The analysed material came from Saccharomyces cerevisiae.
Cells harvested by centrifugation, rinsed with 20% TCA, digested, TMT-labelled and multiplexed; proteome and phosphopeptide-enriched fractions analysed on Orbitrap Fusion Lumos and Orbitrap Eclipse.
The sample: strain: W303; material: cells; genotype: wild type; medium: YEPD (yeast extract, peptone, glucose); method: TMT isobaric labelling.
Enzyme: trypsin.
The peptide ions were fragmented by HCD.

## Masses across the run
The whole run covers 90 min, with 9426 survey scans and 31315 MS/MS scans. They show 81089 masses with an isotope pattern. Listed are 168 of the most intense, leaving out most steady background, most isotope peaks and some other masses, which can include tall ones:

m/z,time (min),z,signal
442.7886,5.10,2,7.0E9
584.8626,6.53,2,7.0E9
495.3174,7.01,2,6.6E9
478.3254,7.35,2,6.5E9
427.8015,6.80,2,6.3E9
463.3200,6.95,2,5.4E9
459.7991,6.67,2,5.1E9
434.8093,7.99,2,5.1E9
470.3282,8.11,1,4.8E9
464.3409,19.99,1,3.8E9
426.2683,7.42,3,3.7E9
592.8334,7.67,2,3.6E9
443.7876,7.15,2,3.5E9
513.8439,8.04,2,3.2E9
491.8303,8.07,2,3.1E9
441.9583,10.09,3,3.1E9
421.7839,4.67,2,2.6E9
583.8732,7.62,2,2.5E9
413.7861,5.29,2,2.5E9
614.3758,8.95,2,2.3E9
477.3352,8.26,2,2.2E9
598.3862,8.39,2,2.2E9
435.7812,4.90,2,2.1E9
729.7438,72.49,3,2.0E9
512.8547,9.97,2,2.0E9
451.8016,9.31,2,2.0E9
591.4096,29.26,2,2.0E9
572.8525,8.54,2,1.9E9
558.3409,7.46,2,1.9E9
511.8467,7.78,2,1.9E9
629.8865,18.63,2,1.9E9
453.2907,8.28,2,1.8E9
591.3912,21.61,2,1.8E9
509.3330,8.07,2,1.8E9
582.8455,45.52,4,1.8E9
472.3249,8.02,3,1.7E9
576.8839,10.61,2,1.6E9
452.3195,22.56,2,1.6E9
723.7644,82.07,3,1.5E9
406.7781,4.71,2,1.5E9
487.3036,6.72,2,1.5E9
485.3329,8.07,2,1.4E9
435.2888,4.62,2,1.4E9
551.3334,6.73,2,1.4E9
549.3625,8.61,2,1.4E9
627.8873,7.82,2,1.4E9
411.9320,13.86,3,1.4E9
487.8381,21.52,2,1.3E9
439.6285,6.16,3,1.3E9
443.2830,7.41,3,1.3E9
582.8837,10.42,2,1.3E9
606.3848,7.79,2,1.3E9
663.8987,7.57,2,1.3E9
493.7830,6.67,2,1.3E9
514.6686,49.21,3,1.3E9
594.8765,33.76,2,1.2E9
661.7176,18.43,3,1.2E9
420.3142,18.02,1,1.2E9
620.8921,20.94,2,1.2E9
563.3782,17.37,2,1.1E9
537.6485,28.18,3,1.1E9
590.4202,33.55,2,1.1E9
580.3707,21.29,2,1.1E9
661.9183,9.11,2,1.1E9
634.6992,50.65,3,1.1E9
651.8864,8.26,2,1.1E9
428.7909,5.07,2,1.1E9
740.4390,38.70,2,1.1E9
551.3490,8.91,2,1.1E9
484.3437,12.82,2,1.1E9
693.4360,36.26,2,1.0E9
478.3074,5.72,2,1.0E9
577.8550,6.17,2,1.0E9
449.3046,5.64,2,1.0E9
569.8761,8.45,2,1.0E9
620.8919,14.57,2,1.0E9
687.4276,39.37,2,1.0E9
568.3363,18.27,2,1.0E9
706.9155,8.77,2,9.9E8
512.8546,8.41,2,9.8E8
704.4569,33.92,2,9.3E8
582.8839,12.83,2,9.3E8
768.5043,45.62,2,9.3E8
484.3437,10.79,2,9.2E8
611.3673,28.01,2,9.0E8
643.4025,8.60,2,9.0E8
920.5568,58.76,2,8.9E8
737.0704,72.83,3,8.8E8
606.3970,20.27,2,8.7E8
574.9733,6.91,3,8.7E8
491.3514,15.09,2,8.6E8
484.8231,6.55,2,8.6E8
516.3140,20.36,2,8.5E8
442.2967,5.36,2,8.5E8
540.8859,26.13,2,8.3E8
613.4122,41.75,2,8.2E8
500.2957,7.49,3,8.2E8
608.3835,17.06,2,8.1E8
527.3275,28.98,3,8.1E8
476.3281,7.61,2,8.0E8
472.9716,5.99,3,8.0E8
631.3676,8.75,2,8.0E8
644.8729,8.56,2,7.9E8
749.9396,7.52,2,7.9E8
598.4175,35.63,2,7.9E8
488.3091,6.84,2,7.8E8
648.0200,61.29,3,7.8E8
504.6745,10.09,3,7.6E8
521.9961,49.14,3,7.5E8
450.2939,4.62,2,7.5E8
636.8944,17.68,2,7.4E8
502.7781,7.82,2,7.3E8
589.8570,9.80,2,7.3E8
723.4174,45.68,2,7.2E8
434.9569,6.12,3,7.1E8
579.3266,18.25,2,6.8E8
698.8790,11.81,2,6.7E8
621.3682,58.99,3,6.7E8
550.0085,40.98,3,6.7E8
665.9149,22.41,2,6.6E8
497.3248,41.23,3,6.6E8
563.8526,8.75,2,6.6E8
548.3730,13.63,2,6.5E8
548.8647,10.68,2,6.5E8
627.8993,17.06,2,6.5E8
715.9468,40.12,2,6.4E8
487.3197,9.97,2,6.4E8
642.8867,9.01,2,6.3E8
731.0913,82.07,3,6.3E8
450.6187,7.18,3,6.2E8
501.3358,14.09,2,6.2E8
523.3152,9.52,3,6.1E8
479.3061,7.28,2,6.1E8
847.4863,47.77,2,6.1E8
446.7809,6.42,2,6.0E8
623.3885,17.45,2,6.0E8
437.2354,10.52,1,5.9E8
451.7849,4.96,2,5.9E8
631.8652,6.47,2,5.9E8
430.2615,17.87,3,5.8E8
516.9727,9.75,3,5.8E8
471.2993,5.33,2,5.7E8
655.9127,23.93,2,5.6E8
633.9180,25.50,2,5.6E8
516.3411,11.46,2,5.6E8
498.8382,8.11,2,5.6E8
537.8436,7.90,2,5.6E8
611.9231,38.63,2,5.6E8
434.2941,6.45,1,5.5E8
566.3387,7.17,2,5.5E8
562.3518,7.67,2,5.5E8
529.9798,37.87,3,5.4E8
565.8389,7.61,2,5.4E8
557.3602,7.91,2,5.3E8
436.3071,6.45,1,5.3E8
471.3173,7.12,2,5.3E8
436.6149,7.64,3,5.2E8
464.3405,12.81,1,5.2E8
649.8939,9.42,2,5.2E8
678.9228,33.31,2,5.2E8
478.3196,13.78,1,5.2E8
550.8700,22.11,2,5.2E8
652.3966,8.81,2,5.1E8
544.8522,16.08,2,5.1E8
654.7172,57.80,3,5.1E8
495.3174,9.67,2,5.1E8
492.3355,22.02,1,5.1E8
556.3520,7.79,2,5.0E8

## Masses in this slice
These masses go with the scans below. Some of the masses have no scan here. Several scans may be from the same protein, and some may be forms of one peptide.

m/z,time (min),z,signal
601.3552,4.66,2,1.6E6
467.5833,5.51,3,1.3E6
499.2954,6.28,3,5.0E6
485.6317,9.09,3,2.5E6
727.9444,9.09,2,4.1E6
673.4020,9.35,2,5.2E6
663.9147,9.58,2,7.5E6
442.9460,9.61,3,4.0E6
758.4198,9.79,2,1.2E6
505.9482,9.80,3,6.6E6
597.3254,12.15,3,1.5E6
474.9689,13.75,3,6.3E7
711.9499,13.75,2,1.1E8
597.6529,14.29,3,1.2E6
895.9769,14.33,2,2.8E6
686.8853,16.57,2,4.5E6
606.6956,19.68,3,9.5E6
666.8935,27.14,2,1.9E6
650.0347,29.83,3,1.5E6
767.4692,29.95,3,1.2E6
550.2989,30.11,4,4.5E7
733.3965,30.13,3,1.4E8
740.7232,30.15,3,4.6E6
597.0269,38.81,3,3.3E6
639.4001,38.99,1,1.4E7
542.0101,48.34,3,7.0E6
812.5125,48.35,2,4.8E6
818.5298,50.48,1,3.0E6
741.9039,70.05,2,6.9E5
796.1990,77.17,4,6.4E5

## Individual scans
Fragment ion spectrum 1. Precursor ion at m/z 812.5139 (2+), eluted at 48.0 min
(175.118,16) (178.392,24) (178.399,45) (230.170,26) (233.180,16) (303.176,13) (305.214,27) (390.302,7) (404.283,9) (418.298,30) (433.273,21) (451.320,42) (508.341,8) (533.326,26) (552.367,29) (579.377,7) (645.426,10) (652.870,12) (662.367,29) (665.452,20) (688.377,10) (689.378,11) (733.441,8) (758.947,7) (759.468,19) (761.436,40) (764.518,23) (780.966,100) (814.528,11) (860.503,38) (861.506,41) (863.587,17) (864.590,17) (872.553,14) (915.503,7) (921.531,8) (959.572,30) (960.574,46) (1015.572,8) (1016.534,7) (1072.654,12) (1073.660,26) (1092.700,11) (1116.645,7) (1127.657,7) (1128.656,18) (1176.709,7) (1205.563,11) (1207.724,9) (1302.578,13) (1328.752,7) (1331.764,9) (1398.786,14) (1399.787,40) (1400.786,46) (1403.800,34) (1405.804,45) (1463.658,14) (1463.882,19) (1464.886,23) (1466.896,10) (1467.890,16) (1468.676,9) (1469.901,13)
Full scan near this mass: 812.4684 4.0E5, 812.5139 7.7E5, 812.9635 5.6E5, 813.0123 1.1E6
Possible identities:
1. [+304.2071]-LDEVVVITK[+304.2071] (99%)
From: 5-methyltetrahydropteroyltriglutamate--homocysteine methyltransferase (MET6, P05694)
Ions assigned:
m/z 451.320: y1 +K[+304.2071]
m/z 552.367: y2 +T
m/z 665.452: y3 +I
m/z 764.518: y4 +V
m/z 863.587: y5 +V
m/z 418.298: b1 +[+304.2071]-L
m/z 533.326: b2 +D
m/z 662.367: b3 +E
m/z 761.436: b4 +V
m/z 860.503: b5 +V
m/z 959.572: b6 +V
m/z 1072.654: b7 +I
m/z 390.302: a1
m/z 733.441: a4
m/z 305.214: intact tag
m/z 861.506: b5+i
m/z 864.590: y5+i

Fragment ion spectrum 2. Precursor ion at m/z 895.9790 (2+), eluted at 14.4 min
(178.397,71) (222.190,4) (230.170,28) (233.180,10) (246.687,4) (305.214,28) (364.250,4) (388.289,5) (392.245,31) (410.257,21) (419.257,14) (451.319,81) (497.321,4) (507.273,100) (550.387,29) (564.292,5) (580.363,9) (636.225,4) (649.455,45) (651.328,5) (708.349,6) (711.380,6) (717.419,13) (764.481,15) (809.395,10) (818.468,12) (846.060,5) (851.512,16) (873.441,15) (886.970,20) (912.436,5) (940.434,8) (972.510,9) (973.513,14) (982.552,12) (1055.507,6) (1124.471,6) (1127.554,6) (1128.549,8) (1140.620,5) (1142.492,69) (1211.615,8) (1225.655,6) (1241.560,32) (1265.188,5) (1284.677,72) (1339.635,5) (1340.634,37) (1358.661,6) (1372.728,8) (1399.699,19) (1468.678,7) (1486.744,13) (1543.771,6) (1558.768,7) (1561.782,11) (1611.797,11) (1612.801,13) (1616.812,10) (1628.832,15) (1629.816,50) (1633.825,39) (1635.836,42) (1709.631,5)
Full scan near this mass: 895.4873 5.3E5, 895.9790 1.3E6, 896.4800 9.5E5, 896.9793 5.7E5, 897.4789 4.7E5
Possible identities:
1. [+304.2071]-SN[+0.9840]GSGTMSDVVK[+304.2071] (99%)
From: Cerevisin (PRB1, P09232)
Ions assigned:
m/z 451.319: y1 +K[+304.2071]
m/z 550.387: y2 +V
m/z 649.455: y3 +V
m/z 764.481: y4 +D
m/z 851.512: y5 +S
m/z 982.552: y6 +M
m/z 1140.620: y8 +GT
m/z 1284.677: y10 +GS
m/z 1399.699: y11 +N[+0.9840]
m/z 392.245: b1 +[+304.2071]-S
m/z 507.273: b2 +N[+0.9840]
m/z 564.292: b3 +G
m/z 651.328: b4 +S
m/z 708.349: b5 +G
m/z 809.395: b6 +T
m/z 940.434: b7 +M
m/z 1142.492: b9 +SD
m/z 1241.560: b10 +V
m/z 1340.634: b11 +V
m/z 364.250: a1
m/z 912.436: a7
m/z 886.970: prec-H2O^2
m/z 305.214: intact tag

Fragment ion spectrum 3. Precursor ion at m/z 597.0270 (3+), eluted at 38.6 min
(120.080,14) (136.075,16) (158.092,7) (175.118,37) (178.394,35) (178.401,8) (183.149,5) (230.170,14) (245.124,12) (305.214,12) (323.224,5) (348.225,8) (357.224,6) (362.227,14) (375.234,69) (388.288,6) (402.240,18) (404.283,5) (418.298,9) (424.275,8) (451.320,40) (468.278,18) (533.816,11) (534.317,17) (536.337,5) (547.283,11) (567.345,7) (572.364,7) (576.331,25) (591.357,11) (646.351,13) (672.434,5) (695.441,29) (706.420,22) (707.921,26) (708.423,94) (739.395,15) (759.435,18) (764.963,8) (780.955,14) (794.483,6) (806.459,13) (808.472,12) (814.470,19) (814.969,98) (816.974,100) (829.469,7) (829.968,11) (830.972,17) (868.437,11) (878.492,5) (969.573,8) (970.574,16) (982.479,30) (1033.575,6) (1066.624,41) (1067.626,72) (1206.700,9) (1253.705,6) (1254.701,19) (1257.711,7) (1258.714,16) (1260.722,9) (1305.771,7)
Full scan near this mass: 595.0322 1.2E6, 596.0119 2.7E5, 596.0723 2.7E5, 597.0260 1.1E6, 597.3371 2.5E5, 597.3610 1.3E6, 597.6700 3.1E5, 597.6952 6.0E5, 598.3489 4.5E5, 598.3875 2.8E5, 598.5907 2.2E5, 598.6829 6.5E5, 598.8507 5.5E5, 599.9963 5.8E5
Possible identities:
1. [+304.2071]-YVRPPIIVGDLSR (99%)
From: 5-methyltetrahydropteroyltriglutamate--homocysteine methyltransferase (MET6, P05694)
Ions assigned:
m/z 175.118: y1 +R
m/z 375.234: y3 +LS
m/z 547.283: y5 +GD
m/z 646.351: y6 +V
m/z 759.435: y7 +I
m/z 969.573: y9 +PI
m/z 1066.624: y10 +P
m/z 533.816: y10^2
m/z 468.278: b1 +[+304.2071]-Y
m/z 567.345: b2 +V
m/z 362.227: b3^2 +R
m/z 572.364: b7^2
m/z 707.921: b10^2 +VGD
m/z 158.092: y1-NH3
m/z 245.124: y2-NH3
m/z 357.224: y3-H2O
m/z 706.420: b3-NH3
m/z 402.240: b4-NH3^2
m/z 136.075: imm Y
m/z 305.214: intact tag

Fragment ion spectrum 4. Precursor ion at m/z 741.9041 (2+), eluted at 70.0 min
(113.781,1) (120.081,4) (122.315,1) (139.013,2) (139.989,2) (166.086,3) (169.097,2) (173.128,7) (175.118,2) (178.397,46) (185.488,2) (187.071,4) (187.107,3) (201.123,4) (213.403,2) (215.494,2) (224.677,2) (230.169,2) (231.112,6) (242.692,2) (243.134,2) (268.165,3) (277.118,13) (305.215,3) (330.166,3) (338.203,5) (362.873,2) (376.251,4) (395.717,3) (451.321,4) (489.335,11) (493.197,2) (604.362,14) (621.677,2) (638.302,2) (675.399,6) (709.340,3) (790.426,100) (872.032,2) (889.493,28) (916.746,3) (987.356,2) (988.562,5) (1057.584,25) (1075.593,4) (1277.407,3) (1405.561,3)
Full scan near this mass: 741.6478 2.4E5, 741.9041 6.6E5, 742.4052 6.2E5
Possible identities:
1. [+304.2071]-ALDADVVSIEF (99%)
From: 5-methyltetrahydropteroyltriglutamate--homocysteine methyltransferase (MET6, P05694)
Ions assigned:
m/z 166.086: y1 +F
m/z 376.251: b1 +[+304.2071]-A
m/z 489.335: b2 +L
m/z 604.362: b3 +D
m/z 675.399: b4 +A
m/z 790.426: b5 +D
m/z 889.493: b6 +V
m/z 988.562: b7 +V
m/z 1075.593: b8 +S
m/z 277.118: y2-H2O
m/z 1057.584: b8-H2O
m/z 169.097: int(VS-H2O)
m/z 173.128: int(SI-CO)
m/z 187.071: int(DA)
m/z 187.107: int(VS)
m/z 201.123: int(SI)
m/z 243.134: int(IE)
m/z 330.166: int(SIE)
m/z 120.081: imm F
m/z 305.215: intact tag

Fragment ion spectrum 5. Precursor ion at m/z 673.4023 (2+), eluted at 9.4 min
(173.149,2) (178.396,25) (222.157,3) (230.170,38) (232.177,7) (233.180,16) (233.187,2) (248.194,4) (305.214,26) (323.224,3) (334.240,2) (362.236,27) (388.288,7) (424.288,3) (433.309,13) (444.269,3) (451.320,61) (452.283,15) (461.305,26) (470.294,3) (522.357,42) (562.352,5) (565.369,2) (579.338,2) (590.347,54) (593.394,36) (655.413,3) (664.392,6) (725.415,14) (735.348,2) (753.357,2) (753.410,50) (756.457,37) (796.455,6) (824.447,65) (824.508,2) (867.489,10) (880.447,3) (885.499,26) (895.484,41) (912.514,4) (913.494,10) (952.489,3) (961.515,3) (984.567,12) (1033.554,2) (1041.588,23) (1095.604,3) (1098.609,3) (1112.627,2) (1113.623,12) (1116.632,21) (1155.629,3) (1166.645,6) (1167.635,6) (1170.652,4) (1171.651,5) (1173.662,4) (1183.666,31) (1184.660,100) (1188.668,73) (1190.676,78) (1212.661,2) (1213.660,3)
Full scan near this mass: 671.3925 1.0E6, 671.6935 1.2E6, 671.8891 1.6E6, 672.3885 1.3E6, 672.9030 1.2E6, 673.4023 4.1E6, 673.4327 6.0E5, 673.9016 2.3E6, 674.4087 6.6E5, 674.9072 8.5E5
Possible identities:
1. [+304.2071]-GVEYAAK[+304.2071] (99%)
From: Cerevisin (PRB1, P09232)
Ions assigned:
m/z 451.320: y1 +K[+304.2071]
m/z 522.357: y2 +A
m/z 593.394: y3 +A
m/z 756.457: y4 +Y
m/z 885.499: y5 +E
m/z 984.567: y6 +V
m/z 362.236: b1 +[+304.2071]-G
m/z 461.305: b2 +V
m/z 590.347: b3 +E
m/z 753.410: b4 +Y
m/z 824.447: b5 +A
m/z 895.484: b6 +A
m/z 867.489: y5-H2O
m/z 334.240: a1
m/z 433.309: a2
m/z 562.352: a3
m/z 725.415: a4
m/z 796.455: a5
m/z 664.392: prec-H2O^2
m/z 305.214: intact tag

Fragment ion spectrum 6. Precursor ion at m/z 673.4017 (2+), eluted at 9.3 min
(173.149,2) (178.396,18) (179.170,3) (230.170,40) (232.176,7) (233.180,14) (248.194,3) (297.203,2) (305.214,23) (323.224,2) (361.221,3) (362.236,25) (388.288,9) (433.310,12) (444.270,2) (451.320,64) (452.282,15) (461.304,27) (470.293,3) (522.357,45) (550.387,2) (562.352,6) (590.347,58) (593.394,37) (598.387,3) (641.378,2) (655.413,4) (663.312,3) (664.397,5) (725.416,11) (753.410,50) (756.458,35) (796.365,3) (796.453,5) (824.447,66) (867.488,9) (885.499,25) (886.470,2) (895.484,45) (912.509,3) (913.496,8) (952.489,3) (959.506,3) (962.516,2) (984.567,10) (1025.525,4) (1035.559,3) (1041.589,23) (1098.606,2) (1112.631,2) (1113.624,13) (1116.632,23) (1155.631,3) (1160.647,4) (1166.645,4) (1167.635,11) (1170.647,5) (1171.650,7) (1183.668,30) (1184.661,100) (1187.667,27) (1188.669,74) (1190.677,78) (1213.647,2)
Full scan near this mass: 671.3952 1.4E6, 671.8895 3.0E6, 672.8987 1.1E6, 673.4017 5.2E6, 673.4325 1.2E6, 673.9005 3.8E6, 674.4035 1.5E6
Same precursor as scan 5 and at about the same time. Shared peaks include scan 5's b5, b6, y1, y2, y3, y4, y5 and y6.
Possible identities:
1. [+304.2071]-GVEYAAK[+304.2071] (99%)
From: Cerevisin (PRB1, P09232)
Ions assigned:
m/z 451.320: y1 +K[+304.2071]
m/z 522.357: y2 +A
m/z 593.394: y3 +A
m/z 756.458: y4 +Y
m/z 885.499: y5 +E
m/z 984.567: y6 +V
m/z 362.236: b1 +[+304.2071]-G
m/z 461.304: b2 +V
m/z 590.347: b3 +E
m/z 753.410: b4 +Y
m/z 824.447: b5 +A
m/z 895.484: b6 +A
m/z 867.488: y5-H2O
m/z 433.310: a2
m/z 562.352: a3
m/z 725.416: a4
m/z 796.453: a5
m/z 664.397: prec-H2O^2
m/z 305.214: intact tag

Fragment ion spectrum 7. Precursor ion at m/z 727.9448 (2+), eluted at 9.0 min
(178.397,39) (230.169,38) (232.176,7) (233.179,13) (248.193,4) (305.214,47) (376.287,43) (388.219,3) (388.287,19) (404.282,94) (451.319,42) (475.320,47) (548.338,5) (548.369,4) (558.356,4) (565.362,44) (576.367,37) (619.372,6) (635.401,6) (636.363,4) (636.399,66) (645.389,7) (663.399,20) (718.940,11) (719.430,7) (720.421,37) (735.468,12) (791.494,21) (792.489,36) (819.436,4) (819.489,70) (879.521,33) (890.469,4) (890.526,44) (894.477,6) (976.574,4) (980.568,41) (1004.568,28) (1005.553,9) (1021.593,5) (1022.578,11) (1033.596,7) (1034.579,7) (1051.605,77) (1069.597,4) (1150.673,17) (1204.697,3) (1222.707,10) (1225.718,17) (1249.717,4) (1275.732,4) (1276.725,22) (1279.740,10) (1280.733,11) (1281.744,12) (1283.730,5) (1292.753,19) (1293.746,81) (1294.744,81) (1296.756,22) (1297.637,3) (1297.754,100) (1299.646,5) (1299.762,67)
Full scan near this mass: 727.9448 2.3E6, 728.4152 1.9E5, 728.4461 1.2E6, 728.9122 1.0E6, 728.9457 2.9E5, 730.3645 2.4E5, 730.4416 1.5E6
Possible identities:
1. [+304.2071]-VATSGVANK[+304.2071] (99%)
From: 5-methyltetrahydropteroyltriglutamate--homocysteine methyltransferase (MET6, P05694)
Ions assigned:
m/z 451.319: y1 +K[+304.2071]
m/z 565.362: y2 +N
m/z 636.399: y3 +A
m/z 735.468: y4 +V
m/z 792.489: y5 +G
m/z 879.521: y6 +S
m/z 980.568: y7 +T
m/z 1051.605: y8 +A
m/z 404.282: b1 +[+304.2071]-V
m/z 475.320: b2 +A
m/z 576.367: b3 +T
m/z 663.399: b4 +S
m/z 720.421: b5 +G
m/z 819.489: b6 +V
m/z 890.526: b7 +A
m/z 1004.568: b8 +N
m/z 548.338: y2-NH3
m/z 619.372: y3-NH3
m/z 1033.596: y8-H2O
m/z 1034.579: y8-NH3
m/z 558.356: b3-H2O
m/z 645.389: b4-H2O
m/z 376.287: a1
m/z 548.369: a3
m/z 635.401: a4
m/z 791.494: a6
m/z 976.574: a8
m/z 718.940: prec-H2O^2
m/z 719.430: prec-NH3^2
m/z 305.214: intact tag

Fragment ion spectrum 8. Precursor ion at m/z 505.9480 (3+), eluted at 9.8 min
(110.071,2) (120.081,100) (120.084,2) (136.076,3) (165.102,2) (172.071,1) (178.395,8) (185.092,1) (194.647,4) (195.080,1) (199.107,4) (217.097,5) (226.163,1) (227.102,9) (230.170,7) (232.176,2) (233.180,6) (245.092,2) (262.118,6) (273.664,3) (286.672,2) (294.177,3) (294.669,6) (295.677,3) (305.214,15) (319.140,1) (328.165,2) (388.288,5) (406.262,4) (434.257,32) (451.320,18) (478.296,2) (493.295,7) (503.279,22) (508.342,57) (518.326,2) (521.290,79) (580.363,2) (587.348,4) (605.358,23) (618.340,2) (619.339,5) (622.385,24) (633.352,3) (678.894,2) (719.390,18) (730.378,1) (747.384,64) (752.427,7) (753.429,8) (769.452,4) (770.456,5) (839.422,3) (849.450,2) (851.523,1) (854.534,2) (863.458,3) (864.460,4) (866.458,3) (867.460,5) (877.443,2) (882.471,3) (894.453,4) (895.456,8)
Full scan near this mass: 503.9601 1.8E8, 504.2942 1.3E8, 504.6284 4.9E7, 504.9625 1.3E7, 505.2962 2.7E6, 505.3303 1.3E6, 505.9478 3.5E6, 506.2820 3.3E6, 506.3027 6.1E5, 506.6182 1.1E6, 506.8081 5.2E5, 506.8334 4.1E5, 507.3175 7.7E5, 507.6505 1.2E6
Possible identities:
1. [+304.2071]-ESPEFNGK[+304.2071] (99%)
From: Cerevisin (PRB1, P09232)
Ions assigned:
m/z 451.320: y1 +K[+304.2071]
m/z 226.163: y1^2
m/z 508.342: y2 +G
m/z 622.385: y3 +N
m/z 769.452: y4 +F
m/z 434.257: b1 +[+304.2071]-E
m/z 521.290: b2 +S
m/z 618.340: b3 +P
m/z 747.384: b4 +E
m/z 894.453: b5 +F
m/z 605.358: y3-NH3
m/z 752.427: y4-NH3
m/z 503.279: b2-H2O
m/z 406.262: a1
m/z 493.295: a2
m/z 719.390: a4
m/z 866.458: a5
m/z 172.071: int(NG)
m/z 185.092: int(SP)
m/z 199.107: int(PE-CO)
m/z 227.102: int(PE)
m/z 262.118: int(FN)
m/z 319.140: int(FNG)
m/z 120.081: imm F
m/z 305.214: intact tag

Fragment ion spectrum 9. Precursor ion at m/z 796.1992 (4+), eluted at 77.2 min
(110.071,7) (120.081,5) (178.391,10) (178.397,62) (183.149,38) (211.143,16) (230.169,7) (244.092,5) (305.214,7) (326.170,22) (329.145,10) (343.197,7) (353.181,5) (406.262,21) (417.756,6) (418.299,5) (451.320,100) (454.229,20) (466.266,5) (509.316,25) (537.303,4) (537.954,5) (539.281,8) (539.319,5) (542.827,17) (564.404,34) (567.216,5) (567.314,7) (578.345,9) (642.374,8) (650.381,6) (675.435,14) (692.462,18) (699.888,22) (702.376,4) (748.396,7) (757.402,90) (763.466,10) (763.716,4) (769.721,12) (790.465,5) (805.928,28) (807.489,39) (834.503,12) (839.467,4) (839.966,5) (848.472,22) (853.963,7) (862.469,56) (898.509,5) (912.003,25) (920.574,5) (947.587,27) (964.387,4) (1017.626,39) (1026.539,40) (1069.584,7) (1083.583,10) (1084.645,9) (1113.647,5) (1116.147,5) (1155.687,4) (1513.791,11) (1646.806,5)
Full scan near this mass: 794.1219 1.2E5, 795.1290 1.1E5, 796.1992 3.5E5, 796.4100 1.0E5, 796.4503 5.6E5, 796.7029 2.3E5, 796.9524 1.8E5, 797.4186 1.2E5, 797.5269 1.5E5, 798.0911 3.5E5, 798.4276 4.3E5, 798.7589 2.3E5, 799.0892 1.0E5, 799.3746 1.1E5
Possible identities:
1. [+304.2071]-TPFIALHAQDDPIVGGDLPIDQIK[+304.2071] (99%)
From: Monoacylglycerol lipase (MGL2, Q03649)
Ions assigned:
m/z 451.320: y1 +K[+304.2071]
m/z 564.404: y2 +I
m/z 692.462: y3 +Q
m/z 807.489: y4 +D
m/z 920.574: y5 +I
m/z 1017.626: y6 +P
m/z 509.316: y6^2
m/z 406.262: b1 +[+304.2071]-T
m/z 650.381: b3 +PF
m/z 763.466: b4 +I
m/z 834.503: b5 +A
m/z 947.587: b6 +L
m/z 1084.645: b7 +H
m/z 542.827: b7^2
m/z 1155.687: b8 +A
m/z 578.345: b8^2
m/z 642.374: b9^2 +Q
m/z 699.888: b10^2 +D
m/z 1513.791: b11 +D
m/z 757.402: b11^2
m/z 805.928: b12^2 +P
m/z 862.469: b13^2 +I
m/z 912.003: b14^2 +V
m/z 1026.539: b17^2 +GGD
m/z 675.435: y3-NH3
m/z 790.465: y4-NH3
m/z 748.396: b11-H2O^2
m/z 853.963: b13-NH3^2
m/z 183.149: int(PI-CO)
m/z 211.143: int(PI)
m/z 244.092: int(QD)
m/z 326.170: int(DPI)
m/z 329.145: int(VGGD)
m/z 454.229: int(PIDQ)
m/z 539.281: int(PIVGGD)
m/z 567.314: int(PIDQI)
m/z 110.071: imm H
m/z 120.081: imm F
m/z 305.214: intact tag

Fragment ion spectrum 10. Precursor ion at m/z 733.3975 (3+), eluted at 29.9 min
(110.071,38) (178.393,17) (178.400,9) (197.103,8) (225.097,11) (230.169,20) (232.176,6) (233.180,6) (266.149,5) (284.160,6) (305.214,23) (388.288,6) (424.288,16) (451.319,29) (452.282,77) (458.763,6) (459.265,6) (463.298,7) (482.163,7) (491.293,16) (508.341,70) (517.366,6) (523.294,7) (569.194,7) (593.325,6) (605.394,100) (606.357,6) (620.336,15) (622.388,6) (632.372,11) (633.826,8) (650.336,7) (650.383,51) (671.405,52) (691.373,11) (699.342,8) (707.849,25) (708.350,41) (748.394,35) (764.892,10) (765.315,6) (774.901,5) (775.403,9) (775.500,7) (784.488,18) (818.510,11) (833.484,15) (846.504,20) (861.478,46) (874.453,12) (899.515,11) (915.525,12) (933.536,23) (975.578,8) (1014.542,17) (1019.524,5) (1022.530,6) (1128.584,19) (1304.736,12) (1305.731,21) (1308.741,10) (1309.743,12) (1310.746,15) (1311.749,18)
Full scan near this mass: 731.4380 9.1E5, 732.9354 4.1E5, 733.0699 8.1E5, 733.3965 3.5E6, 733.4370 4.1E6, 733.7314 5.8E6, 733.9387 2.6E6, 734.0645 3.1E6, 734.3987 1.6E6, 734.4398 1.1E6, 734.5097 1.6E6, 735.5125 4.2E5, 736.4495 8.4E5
Possible identities:
1. [+304.2071]-FPTPVSHNDDLYGK[+304.2071] (99%)
From: Large ribosomal subunit protein uL1A (RPL1A, P0CX43)
Ions assigned:
m/z 451.319: y1 +K[+304.2071]
m/z 508.341: y2 +G
m/z 671.405: y3 +Y
m/z 784.488: y4 +L
m/z 899.515: y5 +D
m/z 1014.542: y6 +D
m/z 1128.584: y7 +N
m/z 774.901: y11^2
m/z 452.282: b1 +[+304.2071]-F
m/z 650.383: b3 +PT
m/z 846.504: b5 +PV
m/z 933.536: b6 +S
m/z 650.336: b9^2 +HND
m/z 707.849: b10^2 +D
m/z 632.372: b3-H2O
m/z 915.525: b6-H2O
m/z 699.342: b10-NH3^2
m/z 424.288: a1
m/z 622.388: a3
m/z 818.510: a5
m/z 197.103: int(SH-CO)
m/z 225.097: int(SH)
m/z 266.149: int(PVS-H2O)
m/z 284.160: int(PVS)
m/z 482.163: int(HNDD)
m/z 110.071: imm H
m/z 305.214: intact tag
m/z 708.350: b10^2+i
m/z 775.403: y11^2+i
Looks chimeric with: [+304.2071]-WEAGIPGK[+304.2071] (2+), giving y3 605.394, b2 620.336, b3 691.373, b4 748.394, y5 775.500, b5 861.478, y7 975.578

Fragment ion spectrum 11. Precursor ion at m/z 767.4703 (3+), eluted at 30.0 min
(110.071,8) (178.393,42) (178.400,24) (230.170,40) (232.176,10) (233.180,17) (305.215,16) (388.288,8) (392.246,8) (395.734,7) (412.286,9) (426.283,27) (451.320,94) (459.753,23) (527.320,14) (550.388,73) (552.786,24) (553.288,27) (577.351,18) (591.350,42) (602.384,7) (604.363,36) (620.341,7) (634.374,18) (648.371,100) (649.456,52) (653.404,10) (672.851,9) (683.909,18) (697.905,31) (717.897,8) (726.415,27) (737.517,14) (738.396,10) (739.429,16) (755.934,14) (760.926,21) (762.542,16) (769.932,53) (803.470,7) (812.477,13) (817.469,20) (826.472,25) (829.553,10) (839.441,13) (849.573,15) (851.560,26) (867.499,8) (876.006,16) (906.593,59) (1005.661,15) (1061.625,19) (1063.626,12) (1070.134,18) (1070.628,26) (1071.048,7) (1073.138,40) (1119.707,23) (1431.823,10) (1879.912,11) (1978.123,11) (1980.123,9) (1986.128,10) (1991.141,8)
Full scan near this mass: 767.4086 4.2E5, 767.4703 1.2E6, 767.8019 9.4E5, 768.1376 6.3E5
Possible identities:
1. [+304.2071]-K[+304.2071]NW[+15.9949]QNVGSLVVK[+304.2071] (90%)
From: Large ribosomal subunit protein uL1A (RPL1A, P0CX43)
Ions assigned:
m/z 451.320: y1 +K[+304.2071]
m/z 550.388: y2 +V
m/z 649.456: y3 +V
m/z 762.542: y4 +L
m/z 849.573: y5 +S
m/z 906.593: y6 +G
m/z 1005.661: y7 +V
m/z 1119.707: y8 +N
m/z 737.517: b1 +[+304.2071]-K[+304.2071]
m/z 851.560: b2 +N
m/z 426.283: b2^2
m/z 527.320: b3^2 +W[+15.9949]
m/z 591.350: b4^2 +Q
m/z 648.371: b5^2 +N
m/z 697.905: b6^2 +V
m/z 726.415: b7^2 +G
m/z 769.932: b8^2 +S
m/z 826.472: b9^2 +L
m/z 876.006: b10^2 +V
m/z 1431.823: y10-H2O
m/z 717.897: b7-NH3^2
m/z 760.926: b8-H2O^2
m/z 817.469: b9-H2O^2
m/z 867.499: b10-NH3^2
m/z 305.215: intact tag

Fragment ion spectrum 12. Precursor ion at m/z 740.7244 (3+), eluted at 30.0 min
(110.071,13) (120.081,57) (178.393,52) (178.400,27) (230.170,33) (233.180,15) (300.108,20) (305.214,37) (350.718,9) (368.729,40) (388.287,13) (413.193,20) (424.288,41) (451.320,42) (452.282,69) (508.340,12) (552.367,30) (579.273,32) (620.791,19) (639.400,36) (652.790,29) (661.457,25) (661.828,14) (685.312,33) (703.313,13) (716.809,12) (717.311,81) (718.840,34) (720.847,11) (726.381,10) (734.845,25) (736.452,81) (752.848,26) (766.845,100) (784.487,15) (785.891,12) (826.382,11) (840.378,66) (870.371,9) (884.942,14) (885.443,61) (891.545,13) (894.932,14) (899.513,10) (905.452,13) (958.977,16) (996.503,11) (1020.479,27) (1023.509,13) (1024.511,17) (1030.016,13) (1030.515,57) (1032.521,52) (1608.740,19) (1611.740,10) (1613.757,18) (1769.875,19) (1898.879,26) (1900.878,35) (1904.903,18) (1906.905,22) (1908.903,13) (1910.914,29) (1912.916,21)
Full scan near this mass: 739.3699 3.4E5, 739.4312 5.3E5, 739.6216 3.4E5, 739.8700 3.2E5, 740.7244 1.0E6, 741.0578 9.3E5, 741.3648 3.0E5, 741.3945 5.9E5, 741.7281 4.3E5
Possible identities:
1. [+304.2071]-FPTPVSHNDDLYGK[+304.2071] with a sodium ion in place of a proton (+21.982 Da); the site is not settled (40%)
2. anything else (60%)
From: Large ribosomal subunit protein uL1A (RPL1A, P0CX43), if the peptide is right
Ions assigned:
m/z 451.320: y1 +K[+304.2071]
m/z 508.340: y2 +G
m/z 784.487: y4 +LY
m/z 899.513: y5 +D
m/z 785.891: y11^2
m/z 884.942: y13^2 +PT
m/z 452.282: b1 +[+304.2071]-F
m/z 718.840: b10^2
m/z 424.288: a1
m/z 110.071: imm H
m/z 120.081: imm F
m/z 305.214: intact tag

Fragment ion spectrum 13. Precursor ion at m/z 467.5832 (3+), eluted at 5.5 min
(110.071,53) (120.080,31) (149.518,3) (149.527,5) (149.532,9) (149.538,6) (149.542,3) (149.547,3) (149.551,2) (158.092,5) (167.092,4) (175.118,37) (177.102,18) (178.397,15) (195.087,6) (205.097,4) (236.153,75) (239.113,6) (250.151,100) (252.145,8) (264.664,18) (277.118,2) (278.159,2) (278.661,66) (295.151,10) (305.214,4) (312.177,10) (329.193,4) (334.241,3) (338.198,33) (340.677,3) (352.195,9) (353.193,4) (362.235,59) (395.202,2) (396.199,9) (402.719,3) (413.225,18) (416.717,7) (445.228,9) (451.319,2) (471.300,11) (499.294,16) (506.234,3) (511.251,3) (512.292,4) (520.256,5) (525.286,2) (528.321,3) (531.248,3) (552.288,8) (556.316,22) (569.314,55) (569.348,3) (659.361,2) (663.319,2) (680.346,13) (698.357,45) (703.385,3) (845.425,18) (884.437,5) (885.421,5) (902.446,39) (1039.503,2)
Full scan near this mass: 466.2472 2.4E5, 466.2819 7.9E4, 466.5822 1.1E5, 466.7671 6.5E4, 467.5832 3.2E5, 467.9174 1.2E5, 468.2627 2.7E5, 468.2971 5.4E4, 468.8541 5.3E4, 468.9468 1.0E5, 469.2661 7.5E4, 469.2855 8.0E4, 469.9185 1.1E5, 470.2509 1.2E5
Possible identities:
1. [+304.2071]-GHGFEGVTHR (99%)
From: Large ribosomal subunit protein uL3 (RPL3, P14126)
Ions assigned:
m/z 175.118: y1 +R
m/z 312.177: y2 +H
m/z 413.225: y3 +T
m/z 512.292: y4 +V
m/z 569.314: y5 +G
m/z 698.357: y6 +E
m/z 845.425: y7 +F
m/z 902.446: y8 +G
m/z 1039.503: y9 +H
m/z 520.256: y9^2
m/z 362.235: b1 +[+304.2071]-G
m/z 499.294: b2 +H
m/z 250.151: b2^2
m/z 556.316: b3 +G
m/z 278.661: b3^2
m/z 703.385: b4 +F
m/z 352.195: b4^2
m/z 416.717: b5^2 +E
m/z 445.228: b6^2 +G
m/z 158.092: y1-NH3
m/z 295.151: y2-NH3
m/z 396.199: y3-NH3
m/z 552.288: y5-NH3
m/z 680.346: y6-H2O
m/z 340.677: y6-H2O^2
m/z 884.437: y8-H2O
m/z 885.421: y8-NH3
m/z 511.251: y9-H2O^2
m/z 334.241: a1
m/z 471.300: a2
m/z 528.321: a3
m/z 167.092: int(HG-CO)
m/z 177.102: int(GF-CO)
m/z 195.087: int(HG)
m/z 205.097: int(GF)
m/z 239.113: int(TH)
m/z 277.118: int(FE)
m/z 395.202: int(GVTH)
m/z 110.071: imm H
m/z 120.080: imm F
m/z 305.214: intact tag

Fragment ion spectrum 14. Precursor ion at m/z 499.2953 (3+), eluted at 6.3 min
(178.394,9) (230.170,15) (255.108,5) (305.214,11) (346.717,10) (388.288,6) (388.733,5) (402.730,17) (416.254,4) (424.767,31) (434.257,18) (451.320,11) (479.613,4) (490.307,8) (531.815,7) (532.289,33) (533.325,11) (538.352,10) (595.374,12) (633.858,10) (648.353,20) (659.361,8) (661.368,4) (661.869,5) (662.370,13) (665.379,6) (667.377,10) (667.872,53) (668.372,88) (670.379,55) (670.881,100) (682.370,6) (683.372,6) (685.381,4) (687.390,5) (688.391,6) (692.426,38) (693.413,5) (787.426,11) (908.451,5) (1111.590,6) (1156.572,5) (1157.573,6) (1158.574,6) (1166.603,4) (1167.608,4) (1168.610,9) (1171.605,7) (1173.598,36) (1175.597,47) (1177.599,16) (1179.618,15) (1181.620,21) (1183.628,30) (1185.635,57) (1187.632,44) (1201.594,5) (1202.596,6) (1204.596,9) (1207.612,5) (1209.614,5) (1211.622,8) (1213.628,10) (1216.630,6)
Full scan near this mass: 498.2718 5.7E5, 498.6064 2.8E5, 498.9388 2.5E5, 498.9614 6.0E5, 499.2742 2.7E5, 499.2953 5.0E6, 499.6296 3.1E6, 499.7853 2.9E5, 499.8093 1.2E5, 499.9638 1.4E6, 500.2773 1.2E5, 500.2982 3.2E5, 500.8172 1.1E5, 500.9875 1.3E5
Possible identities:
1. [+304.2071]-DLDRPGSK[+304.2071] (99%)
From: Large ribosomal subunit protein uL3 (RPL3, P14126)
Ions assigned:
m/z 451.320: y1 +K[+304.2071]
m/z 538.352: y2 +S
m/z 595.374: y3 +G
m/z 692.426: y4 +P
m/z 346.717: y4^2
m/z 424.767: y5^2 +R
m/z 533.325: b2 +[+304.2071]-DL
m/z 648.353: b3 +D
m/z 402.730: b4^2 +R
m/z 416.254: y5-NH3^2
m/z 787.426: b4-NH3
m/z 305.214: intact tag

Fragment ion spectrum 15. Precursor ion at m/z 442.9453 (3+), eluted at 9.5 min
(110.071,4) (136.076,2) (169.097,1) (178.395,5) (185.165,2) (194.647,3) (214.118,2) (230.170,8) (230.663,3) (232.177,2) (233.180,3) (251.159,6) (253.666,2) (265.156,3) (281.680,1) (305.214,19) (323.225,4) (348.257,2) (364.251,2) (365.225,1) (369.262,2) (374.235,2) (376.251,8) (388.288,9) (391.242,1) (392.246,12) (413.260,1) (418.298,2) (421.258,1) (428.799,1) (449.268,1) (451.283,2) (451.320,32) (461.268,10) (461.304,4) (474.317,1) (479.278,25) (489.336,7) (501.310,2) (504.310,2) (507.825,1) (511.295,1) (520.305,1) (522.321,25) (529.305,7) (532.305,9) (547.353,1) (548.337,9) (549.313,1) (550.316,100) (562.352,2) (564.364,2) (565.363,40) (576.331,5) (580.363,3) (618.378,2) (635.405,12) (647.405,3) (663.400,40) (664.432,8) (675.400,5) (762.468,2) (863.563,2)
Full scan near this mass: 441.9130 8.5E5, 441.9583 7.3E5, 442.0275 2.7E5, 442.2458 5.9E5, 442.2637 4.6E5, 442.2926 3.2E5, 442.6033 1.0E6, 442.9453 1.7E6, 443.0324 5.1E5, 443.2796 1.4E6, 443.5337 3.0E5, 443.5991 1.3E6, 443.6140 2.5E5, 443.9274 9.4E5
Possible identities:
1. [+304.2071]-SSAIVNK[+304.2071] (95%)
From: 5-methyltetrahydropteroyltriglutamate--homocysteine methyltransferase (MET6, P05694)
Ions assigned:
m/z 451.320: y1 +K[+304.2071]
m/z 565.363: y2 +N
m/z 664.432: y3 +V
m/z 392.246: b1 +[+304.2071]-S
m/z 479.278: b2 +S
m/z 550.316: b3 +A
m/z 663.400: b4 +I
m/z 762.468: b5 +V
m/z 547.353: y2-H2O
m/z 548.337: y2-NH3
m/z 647.405: y3-NH3
m/z 461.268: b2-H2O
m/z 532.305: b3-H2O
m/z 364.251: a1
m/z 451.283: a2
m/z 522.321: a3
m/z 635.405: a4
m/z 214.118: int(VN)
m/z 305.214: intact tag

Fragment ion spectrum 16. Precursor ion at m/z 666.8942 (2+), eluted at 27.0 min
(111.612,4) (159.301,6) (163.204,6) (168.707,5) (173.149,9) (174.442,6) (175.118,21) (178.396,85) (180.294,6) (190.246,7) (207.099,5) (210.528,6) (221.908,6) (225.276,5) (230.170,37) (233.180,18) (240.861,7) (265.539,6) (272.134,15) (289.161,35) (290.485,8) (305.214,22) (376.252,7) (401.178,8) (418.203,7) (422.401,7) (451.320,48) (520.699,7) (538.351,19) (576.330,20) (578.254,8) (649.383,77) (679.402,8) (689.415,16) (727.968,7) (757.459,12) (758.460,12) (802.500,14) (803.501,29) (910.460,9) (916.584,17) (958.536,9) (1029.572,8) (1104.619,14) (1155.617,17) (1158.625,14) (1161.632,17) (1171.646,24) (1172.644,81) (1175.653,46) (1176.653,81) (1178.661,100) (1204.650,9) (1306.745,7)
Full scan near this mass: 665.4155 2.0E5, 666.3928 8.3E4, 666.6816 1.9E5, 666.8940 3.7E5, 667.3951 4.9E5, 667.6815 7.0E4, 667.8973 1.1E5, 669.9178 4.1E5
Possible identities:
1. [+304.2071]-AAEILLENR (90%)
From: Ribose-phosphate pyrophosphokinase 3 (PRS3, P38689)
Ions assigned:
m/z 175.118: y1 +R
m/z 289.161: y2 +N
m/z 418.203: y3 +E
m/z 757.459: y6 +ILL
m/z 376.252: b1 +[+304.2071]-A
m/z 576.330: b3 +AE
m/z 689.415: b4 +I
m/z 802.500: b5 +L
m/z 272.134: y2-NH3
m/z 401.178: y3-NH3
m/z 305.214: intact tag

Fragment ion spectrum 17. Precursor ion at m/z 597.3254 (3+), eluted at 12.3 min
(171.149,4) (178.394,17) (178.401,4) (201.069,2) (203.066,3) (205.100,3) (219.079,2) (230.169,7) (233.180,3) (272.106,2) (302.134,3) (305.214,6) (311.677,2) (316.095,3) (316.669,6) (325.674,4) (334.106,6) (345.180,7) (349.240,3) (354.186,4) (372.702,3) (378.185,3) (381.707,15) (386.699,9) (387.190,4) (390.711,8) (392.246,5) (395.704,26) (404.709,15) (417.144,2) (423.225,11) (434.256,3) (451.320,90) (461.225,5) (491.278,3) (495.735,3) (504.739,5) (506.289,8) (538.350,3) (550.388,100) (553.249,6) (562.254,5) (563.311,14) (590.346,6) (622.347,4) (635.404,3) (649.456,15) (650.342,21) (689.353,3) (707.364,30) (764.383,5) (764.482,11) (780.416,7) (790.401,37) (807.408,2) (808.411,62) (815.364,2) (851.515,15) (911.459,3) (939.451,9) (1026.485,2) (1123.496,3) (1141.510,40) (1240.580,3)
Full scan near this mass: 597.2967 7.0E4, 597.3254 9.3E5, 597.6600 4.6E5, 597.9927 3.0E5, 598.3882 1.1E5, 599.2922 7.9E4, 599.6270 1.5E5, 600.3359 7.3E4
Against scan 2, the neutral mass is about 0.99 Da lighter. The peaks in common include scan 2's b1, y1, y2, y3, y4 and y5. Shifted by that mass: that scan's b2 to 506.289, b3 to 563.311, b4 to 650.342, b5 to 707.364, b6 to 808.411.
Possible identities:
1. [+304.2071]-SNGSGTMSDVVK[+304.2071] (99%)
From: Cerevisin (PRB1, P09232)
Ions assigned:
m/z 451.320: y1 +K[+304.2071]
m/z 550.388: y2 +V
m/z 649.456: y3 +V
m/z 764.482: y4 +D
m/z 851.515: y5 +S
m/z 392.246: b1 +[+304.2071]-S
m/z 506.289: b2 +N
m/z 563.311: b3 +G
m/z 650.342: b4 +S
m/z 707.364: b5 +G
m/z 808.411: b6 +T
m/z 939.451: b7 +M
m/z 1026.485: b8 +S
m/z 1141.510: b9 +D
m/z 1240.580: b10 +V
m/z 689.353: b5-H2O
m/z 790.401: b6-H2O
m/z 1123.496: b9-H2O
m/z 622.347: a4
m/z 780.416: a6
m/z 911.459: a7
m/z 201.069: int(MS-H2O)
m/z 203.066: int(SD)
m/z 219.079: int(MS)
m/z 302.134: int(SDV)
m/z 316.095: int(MSD-H2O)
m/z 334.106: int(MSD)
m/z 305.214: intact tag

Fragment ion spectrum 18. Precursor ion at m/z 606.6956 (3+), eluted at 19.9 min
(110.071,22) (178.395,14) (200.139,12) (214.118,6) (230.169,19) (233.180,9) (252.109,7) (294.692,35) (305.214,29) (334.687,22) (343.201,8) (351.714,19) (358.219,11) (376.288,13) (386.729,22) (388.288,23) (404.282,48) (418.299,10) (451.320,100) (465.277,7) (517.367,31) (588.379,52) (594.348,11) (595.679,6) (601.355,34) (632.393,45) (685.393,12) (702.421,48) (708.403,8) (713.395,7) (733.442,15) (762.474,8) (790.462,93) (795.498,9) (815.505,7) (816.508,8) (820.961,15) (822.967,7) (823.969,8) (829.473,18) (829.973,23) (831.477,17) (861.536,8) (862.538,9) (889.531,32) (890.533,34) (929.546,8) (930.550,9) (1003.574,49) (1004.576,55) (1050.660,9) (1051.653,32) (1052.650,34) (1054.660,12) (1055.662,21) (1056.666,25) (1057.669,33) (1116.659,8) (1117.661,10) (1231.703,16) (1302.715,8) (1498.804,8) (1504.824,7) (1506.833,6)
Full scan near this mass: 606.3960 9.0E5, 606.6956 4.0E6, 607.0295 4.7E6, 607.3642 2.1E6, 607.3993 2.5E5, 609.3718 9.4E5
Possible identities:
1. [+304.2071]-VIDTGVNINHK[+304.2071] (99%)
From: Cerevisin (PRB1, P09232)
Ions assigned:
m/z 451.320: y1 +K[+304.2071]
m/z 588.379: y2 +H
m/z 294.692: y2^2
m/z 702.421: y3 +N
m/z 351.714: y3^2
m/z 815.505: y4 +I
m/z 929.546: y5 +N
m/z 465.277: y5^2
m/z 404.282: b1 +[+304.2071]-V
m/z 517.367: b2 +I
m/z 632.393: b3 +D
m/z 733.442: b4 +T
m/z 790.462: b5 +G
m/z 889.531: b6 +V
m/z 1003.574: b7 +N
m/z 1116.659: b8 +I
m/z 685.393: y3-NH3
m/z 343.201: y3-NH3^2
m/z 376.288: a1
m/z 861.536: a6
m/z 214.118: int(VN)
m/z 252.109: int(NH)
m/z 110.071: imm H
m/z 305.214: intact tag
m/z 890.533: b6+i
m/z 930.550: y5+i
m/z 1004.576: b7+i
m/z 1117.661: b8+i

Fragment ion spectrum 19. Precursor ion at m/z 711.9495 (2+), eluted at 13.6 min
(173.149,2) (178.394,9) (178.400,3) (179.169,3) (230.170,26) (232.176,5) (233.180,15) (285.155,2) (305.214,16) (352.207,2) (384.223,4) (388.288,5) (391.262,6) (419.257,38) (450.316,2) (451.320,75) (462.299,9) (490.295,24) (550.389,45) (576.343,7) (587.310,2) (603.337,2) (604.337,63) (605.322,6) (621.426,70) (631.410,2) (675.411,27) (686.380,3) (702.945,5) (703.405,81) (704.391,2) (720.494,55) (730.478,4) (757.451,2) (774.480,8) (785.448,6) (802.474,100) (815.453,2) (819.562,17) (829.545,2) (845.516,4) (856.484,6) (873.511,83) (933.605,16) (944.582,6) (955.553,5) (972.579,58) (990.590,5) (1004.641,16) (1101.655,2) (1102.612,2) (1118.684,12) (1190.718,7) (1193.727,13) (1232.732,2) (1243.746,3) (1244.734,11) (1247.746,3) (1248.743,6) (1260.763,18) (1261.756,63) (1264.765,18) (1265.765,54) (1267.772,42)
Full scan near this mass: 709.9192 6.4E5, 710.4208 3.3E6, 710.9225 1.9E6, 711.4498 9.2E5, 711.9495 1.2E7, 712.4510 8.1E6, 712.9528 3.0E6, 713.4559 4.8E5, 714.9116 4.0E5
Possible identities:
1. [+304.2071]-NANVVAVK[+304.2071] (99%)
From: Cerevisin (PRB1, P09232)
Ions assigned:
m/z 451.320: y1 +K[+304.2071]
m/z 550.389: y2 +V
m/z 621.426: y3 +A
m/z 720.494: y4 +V
m/z 819.562: y5 +V
m/z 933.605: y6 +N
m/z 1004.641: y7 +A
m/z 419.257: b1 +[+304.2071]-N
m/z 490.295: b2 +A
m/z 604.337: b3 +N
m/z 703.405: b4 +V
m/z 802.474: b5 +V
m/z 873.511: b6 +A
m/z 972.579: b7 +V
m/z 587.310: b3-NH3
m/z 686.380: b4-NH3
m/z 785.448: b5-NH3
m/z 856.484: b6-NH3
m/z 955.553: b7-NH3
m/z 391.262: a1
m/z 462.299: a2
m/z 576.343: a3
m/z 675.411: a4
m/z 774.480: a5
m/z 845.516: a6
m/z 944.582: a7
m/z 702.945: prec-H2O^2
m/z 285.155: int(ANV)
m/z 384.223: int(ANVV)
m/z 305.214: intact tag

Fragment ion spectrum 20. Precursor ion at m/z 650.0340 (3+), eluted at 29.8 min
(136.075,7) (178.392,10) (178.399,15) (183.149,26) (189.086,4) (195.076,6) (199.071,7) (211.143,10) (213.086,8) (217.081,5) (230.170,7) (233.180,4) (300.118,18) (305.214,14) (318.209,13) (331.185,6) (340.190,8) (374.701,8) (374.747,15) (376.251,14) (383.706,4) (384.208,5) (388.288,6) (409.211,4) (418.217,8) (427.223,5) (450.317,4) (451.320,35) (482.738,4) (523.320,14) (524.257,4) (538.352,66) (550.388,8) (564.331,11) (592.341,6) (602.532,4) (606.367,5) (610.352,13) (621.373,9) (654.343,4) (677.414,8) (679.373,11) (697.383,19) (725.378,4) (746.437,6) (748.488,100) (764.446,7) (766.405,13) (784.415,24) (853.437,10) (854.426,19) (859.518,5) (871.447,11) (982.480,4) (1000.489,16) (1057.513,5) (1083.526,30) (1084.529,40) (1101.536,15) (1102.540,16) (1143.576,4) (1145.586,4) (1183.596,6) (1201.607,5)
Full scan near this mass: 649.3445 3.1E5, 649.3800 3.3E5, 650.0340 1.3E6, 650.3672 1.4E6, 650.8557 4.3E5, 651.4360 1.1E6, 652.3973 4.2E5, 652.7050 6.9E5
Possible identities:
1. [+304.2071]-AFSSSSETVPLSK[+304.2071] (99%)
From: Protein WHI4 (WHI4, Q07655)
Ions assigned:
m/z 451.320: y1 +K[+304.2071]
m/z 538.352: y2 +S
m/z 748.488: y4 +PL
m/z 374.747: y4^2
m/z 376.251: b1 +[+304.2071]-A
m/z 523.320: b2 +F
m/z 610.352: b3 +S
m/z 697.383: b4 +S
m/z 784.415: b5 +S
m/z 871.447: b6 +S
m/z 1000.489: b7 +E
m/z 1101.536: b8 +T
m/z 592.341: b3-H2O
m/z 679.373: b4-H2O
m/z 766.405: b5-H2O
m/z 853.437: b6-H2O
m/z 982.480: b7-H2O
m/z 1083.526: b8-H2O
m/z 183.149: int(PL-CO)
m/z 189.086: int(SE-CO)
m/z 199.071: int(SE-H2O)
m/z 211.143: int(PL)
m/z 217.081: int(SE)
m/z 305.214: intact tag
m/z 1084.529: b8-H2O+i
m/z 1102.540: b8+i

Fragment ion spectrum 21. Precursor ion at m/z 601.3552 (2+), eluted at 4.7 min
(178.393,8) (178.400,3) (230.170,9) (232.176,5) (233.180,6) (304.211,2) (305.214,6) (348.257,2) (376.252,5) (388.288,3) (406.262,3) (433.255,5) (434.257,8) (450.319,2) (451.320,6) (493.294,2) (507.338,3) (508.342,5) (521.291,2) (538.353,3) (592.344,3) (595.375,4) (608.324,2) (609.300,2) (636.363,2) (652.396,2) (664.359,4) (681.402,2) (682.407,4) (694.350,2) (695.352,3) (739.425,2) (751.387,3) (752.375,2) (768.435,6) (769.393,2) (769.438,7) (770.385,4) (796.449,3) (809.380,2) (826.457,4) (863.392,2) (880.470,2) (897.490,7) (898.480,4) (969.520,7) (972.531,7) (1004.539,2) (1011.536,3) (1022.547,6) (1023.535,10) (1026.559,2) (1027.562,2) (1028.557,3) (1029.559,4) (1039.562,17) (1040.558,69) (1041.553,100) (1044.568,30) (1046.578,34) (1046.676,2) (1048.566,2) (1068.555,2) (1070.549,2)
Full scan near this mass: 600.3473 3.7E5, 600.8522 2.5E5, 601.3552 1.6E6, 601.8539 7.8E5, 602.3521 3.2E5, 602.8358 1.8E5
Possible identities:
1. [+304.2071]-TSGSGGK[+304.2071] (50%)
2. anything else (50%)
From: Maintenance of telomere capping protein 4 (MTC4, P38335), if the peptide is right
Ions assigned:
m/z 451.320: y1 +K[+304.2071]
m/z 508.342: y2 +G
m/z 652.396: y4 +SG
m/z 796.449: y6 +SG
m/z 406.262: b1 +[+304.2071]-T
m/z 493.294: b2 +S
m/z 751.387: b6
m/z 305.214: intact tag

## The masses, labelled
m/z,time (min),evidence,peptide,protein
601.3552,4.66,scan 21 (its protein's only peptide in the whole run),[+304.2071]-TSGSGGK[+304.2071] (uncertain),"MTC4, if the peptide is right (rests on one peptide)"
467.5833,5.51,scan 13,[+304.2071]-GHGFEGVTHR,RPL3
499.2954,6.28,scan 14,[+304.2071]-DLDRPGSK[+304.2071],RPL3
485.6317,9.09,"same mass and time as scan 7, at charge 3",[+304.2071]-VATSGVANK[+304.2071],MET6
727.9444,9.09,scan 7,[+304.2071]-VATSGVANK[+304.2071],MET6
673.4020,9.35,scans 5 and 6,[+304.2071]-GVEYAAK[+304.2071],PRB1
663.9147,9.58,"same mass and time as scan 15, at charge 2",[+304.2071]-SSAIVNK[+304.2071],MET6
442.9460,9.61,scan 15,[+304.2071]-SSAIVNK[+304.2071],MET6
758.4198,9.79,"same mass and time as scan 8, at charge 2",[+304.2071]-ESPEFNGK[+304.2071],PRB1
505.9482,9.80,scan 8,[+304.2071]-ESPEFNGK[+304.2071],PRB1
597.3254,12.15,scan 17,[+304.2071]-SNGSGTMSDVVK[+304.2071],PRB1
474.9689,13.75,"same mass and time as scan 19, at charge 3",[+304.2071]-NANVVAVK[+304.2071],PRB1
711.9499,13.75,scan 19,[+304.2071]-NANVVAVK[+304.2071],PRB1
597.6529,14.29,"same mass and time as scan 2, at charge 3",[+304.2071]-SN[+0.9840]GSGTMSDVVK[+304.2071],PRB1
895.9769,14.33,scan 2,[+304.2071]-SN[+0.9840]GSGTMSDVVK[+304.2071],PRB1
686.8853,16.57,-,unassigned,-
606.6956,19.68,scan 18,[+304.2071]-VIDTGVNINHK[+304.2071],PRB1
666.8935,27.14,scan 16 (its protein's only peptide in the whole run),[+304.2071]-AAEILLENR,PRS3 (rests on one peptide)
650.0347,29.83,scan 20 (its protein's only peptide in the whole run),[+304.2071]-AFSSSSETVPLSK[+304.2071],WHI4 (rests on one peptide)
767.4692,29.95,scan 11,[+304.2071]-K[+304.2071]NW[+15.9949]QNVGSLVVK[+304.2071],RPL1A
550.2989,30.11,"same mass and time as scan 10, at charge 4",[+304.2071]-FPTPVSHNDDLYGK[+304.2071],RPL1A
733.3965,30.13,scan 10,[+304.2071]-FPTPVSHNDDLYGK[+304.2071],RPL1A
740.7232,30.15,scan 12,[+304.2071]-FPTPVSHNDDLYGK[+304.2071] with a sodium ion in place of a proton (+21.982 Da); the site is not settled (only a guess),"RPL1A, if the peptide is right"
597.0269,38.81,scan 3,[+304.2071]-YVRPPIIVGDLSR,MET6
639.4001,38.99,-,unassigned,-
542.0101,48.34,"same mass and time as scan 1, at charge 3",[+304.2071]-LDEVVVITK[+304.2071],MET6
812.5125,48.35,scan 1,[+304.2071]-LDEVVVITK[+304.2071],MET6
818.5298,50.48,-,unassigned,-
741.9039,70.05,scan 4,[+304.2071]-ALDADVVSIEF,MET6
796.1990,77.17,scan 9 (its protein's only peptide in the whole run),[+304.2071]-TPFIALHAQDDPIVGGDLPIDQIK[+304.2071],MGL2 (rests on one peptide)

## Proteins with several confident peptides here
- Scans 1, 3, 4, 7 and 15: 5 peptides of 5-methyltetrahydropteroyltriglutamate--homocysteine methyltransferase (MET6, P05694). These scans cover residues 313-319, 365-373, 529-541, 641-649 and 668-678 of its 767 residues.
- Scans 2, 5, 6, 8, 17, 18 and 19: 5 peptides of Cerevisin (PRB1, P09232). These scans cover residues 79-86, 323-333, 375-382 and 386-404 of its 635 residues.
- Scans 10 and 11: 2 peptides of Large ribosomal subunit protein uL1A (RPL1A, P0CX43). These scans cover residues 134-147 and 196-207 of its 217 residues. Scan 12 may belong here too.
- Scans 13 and 14: 2 peptides of Large ribosomal subunit protein uL3 (RPL3, P14126). These scans cover residues 59-66 and 223-232 of its 387 residues.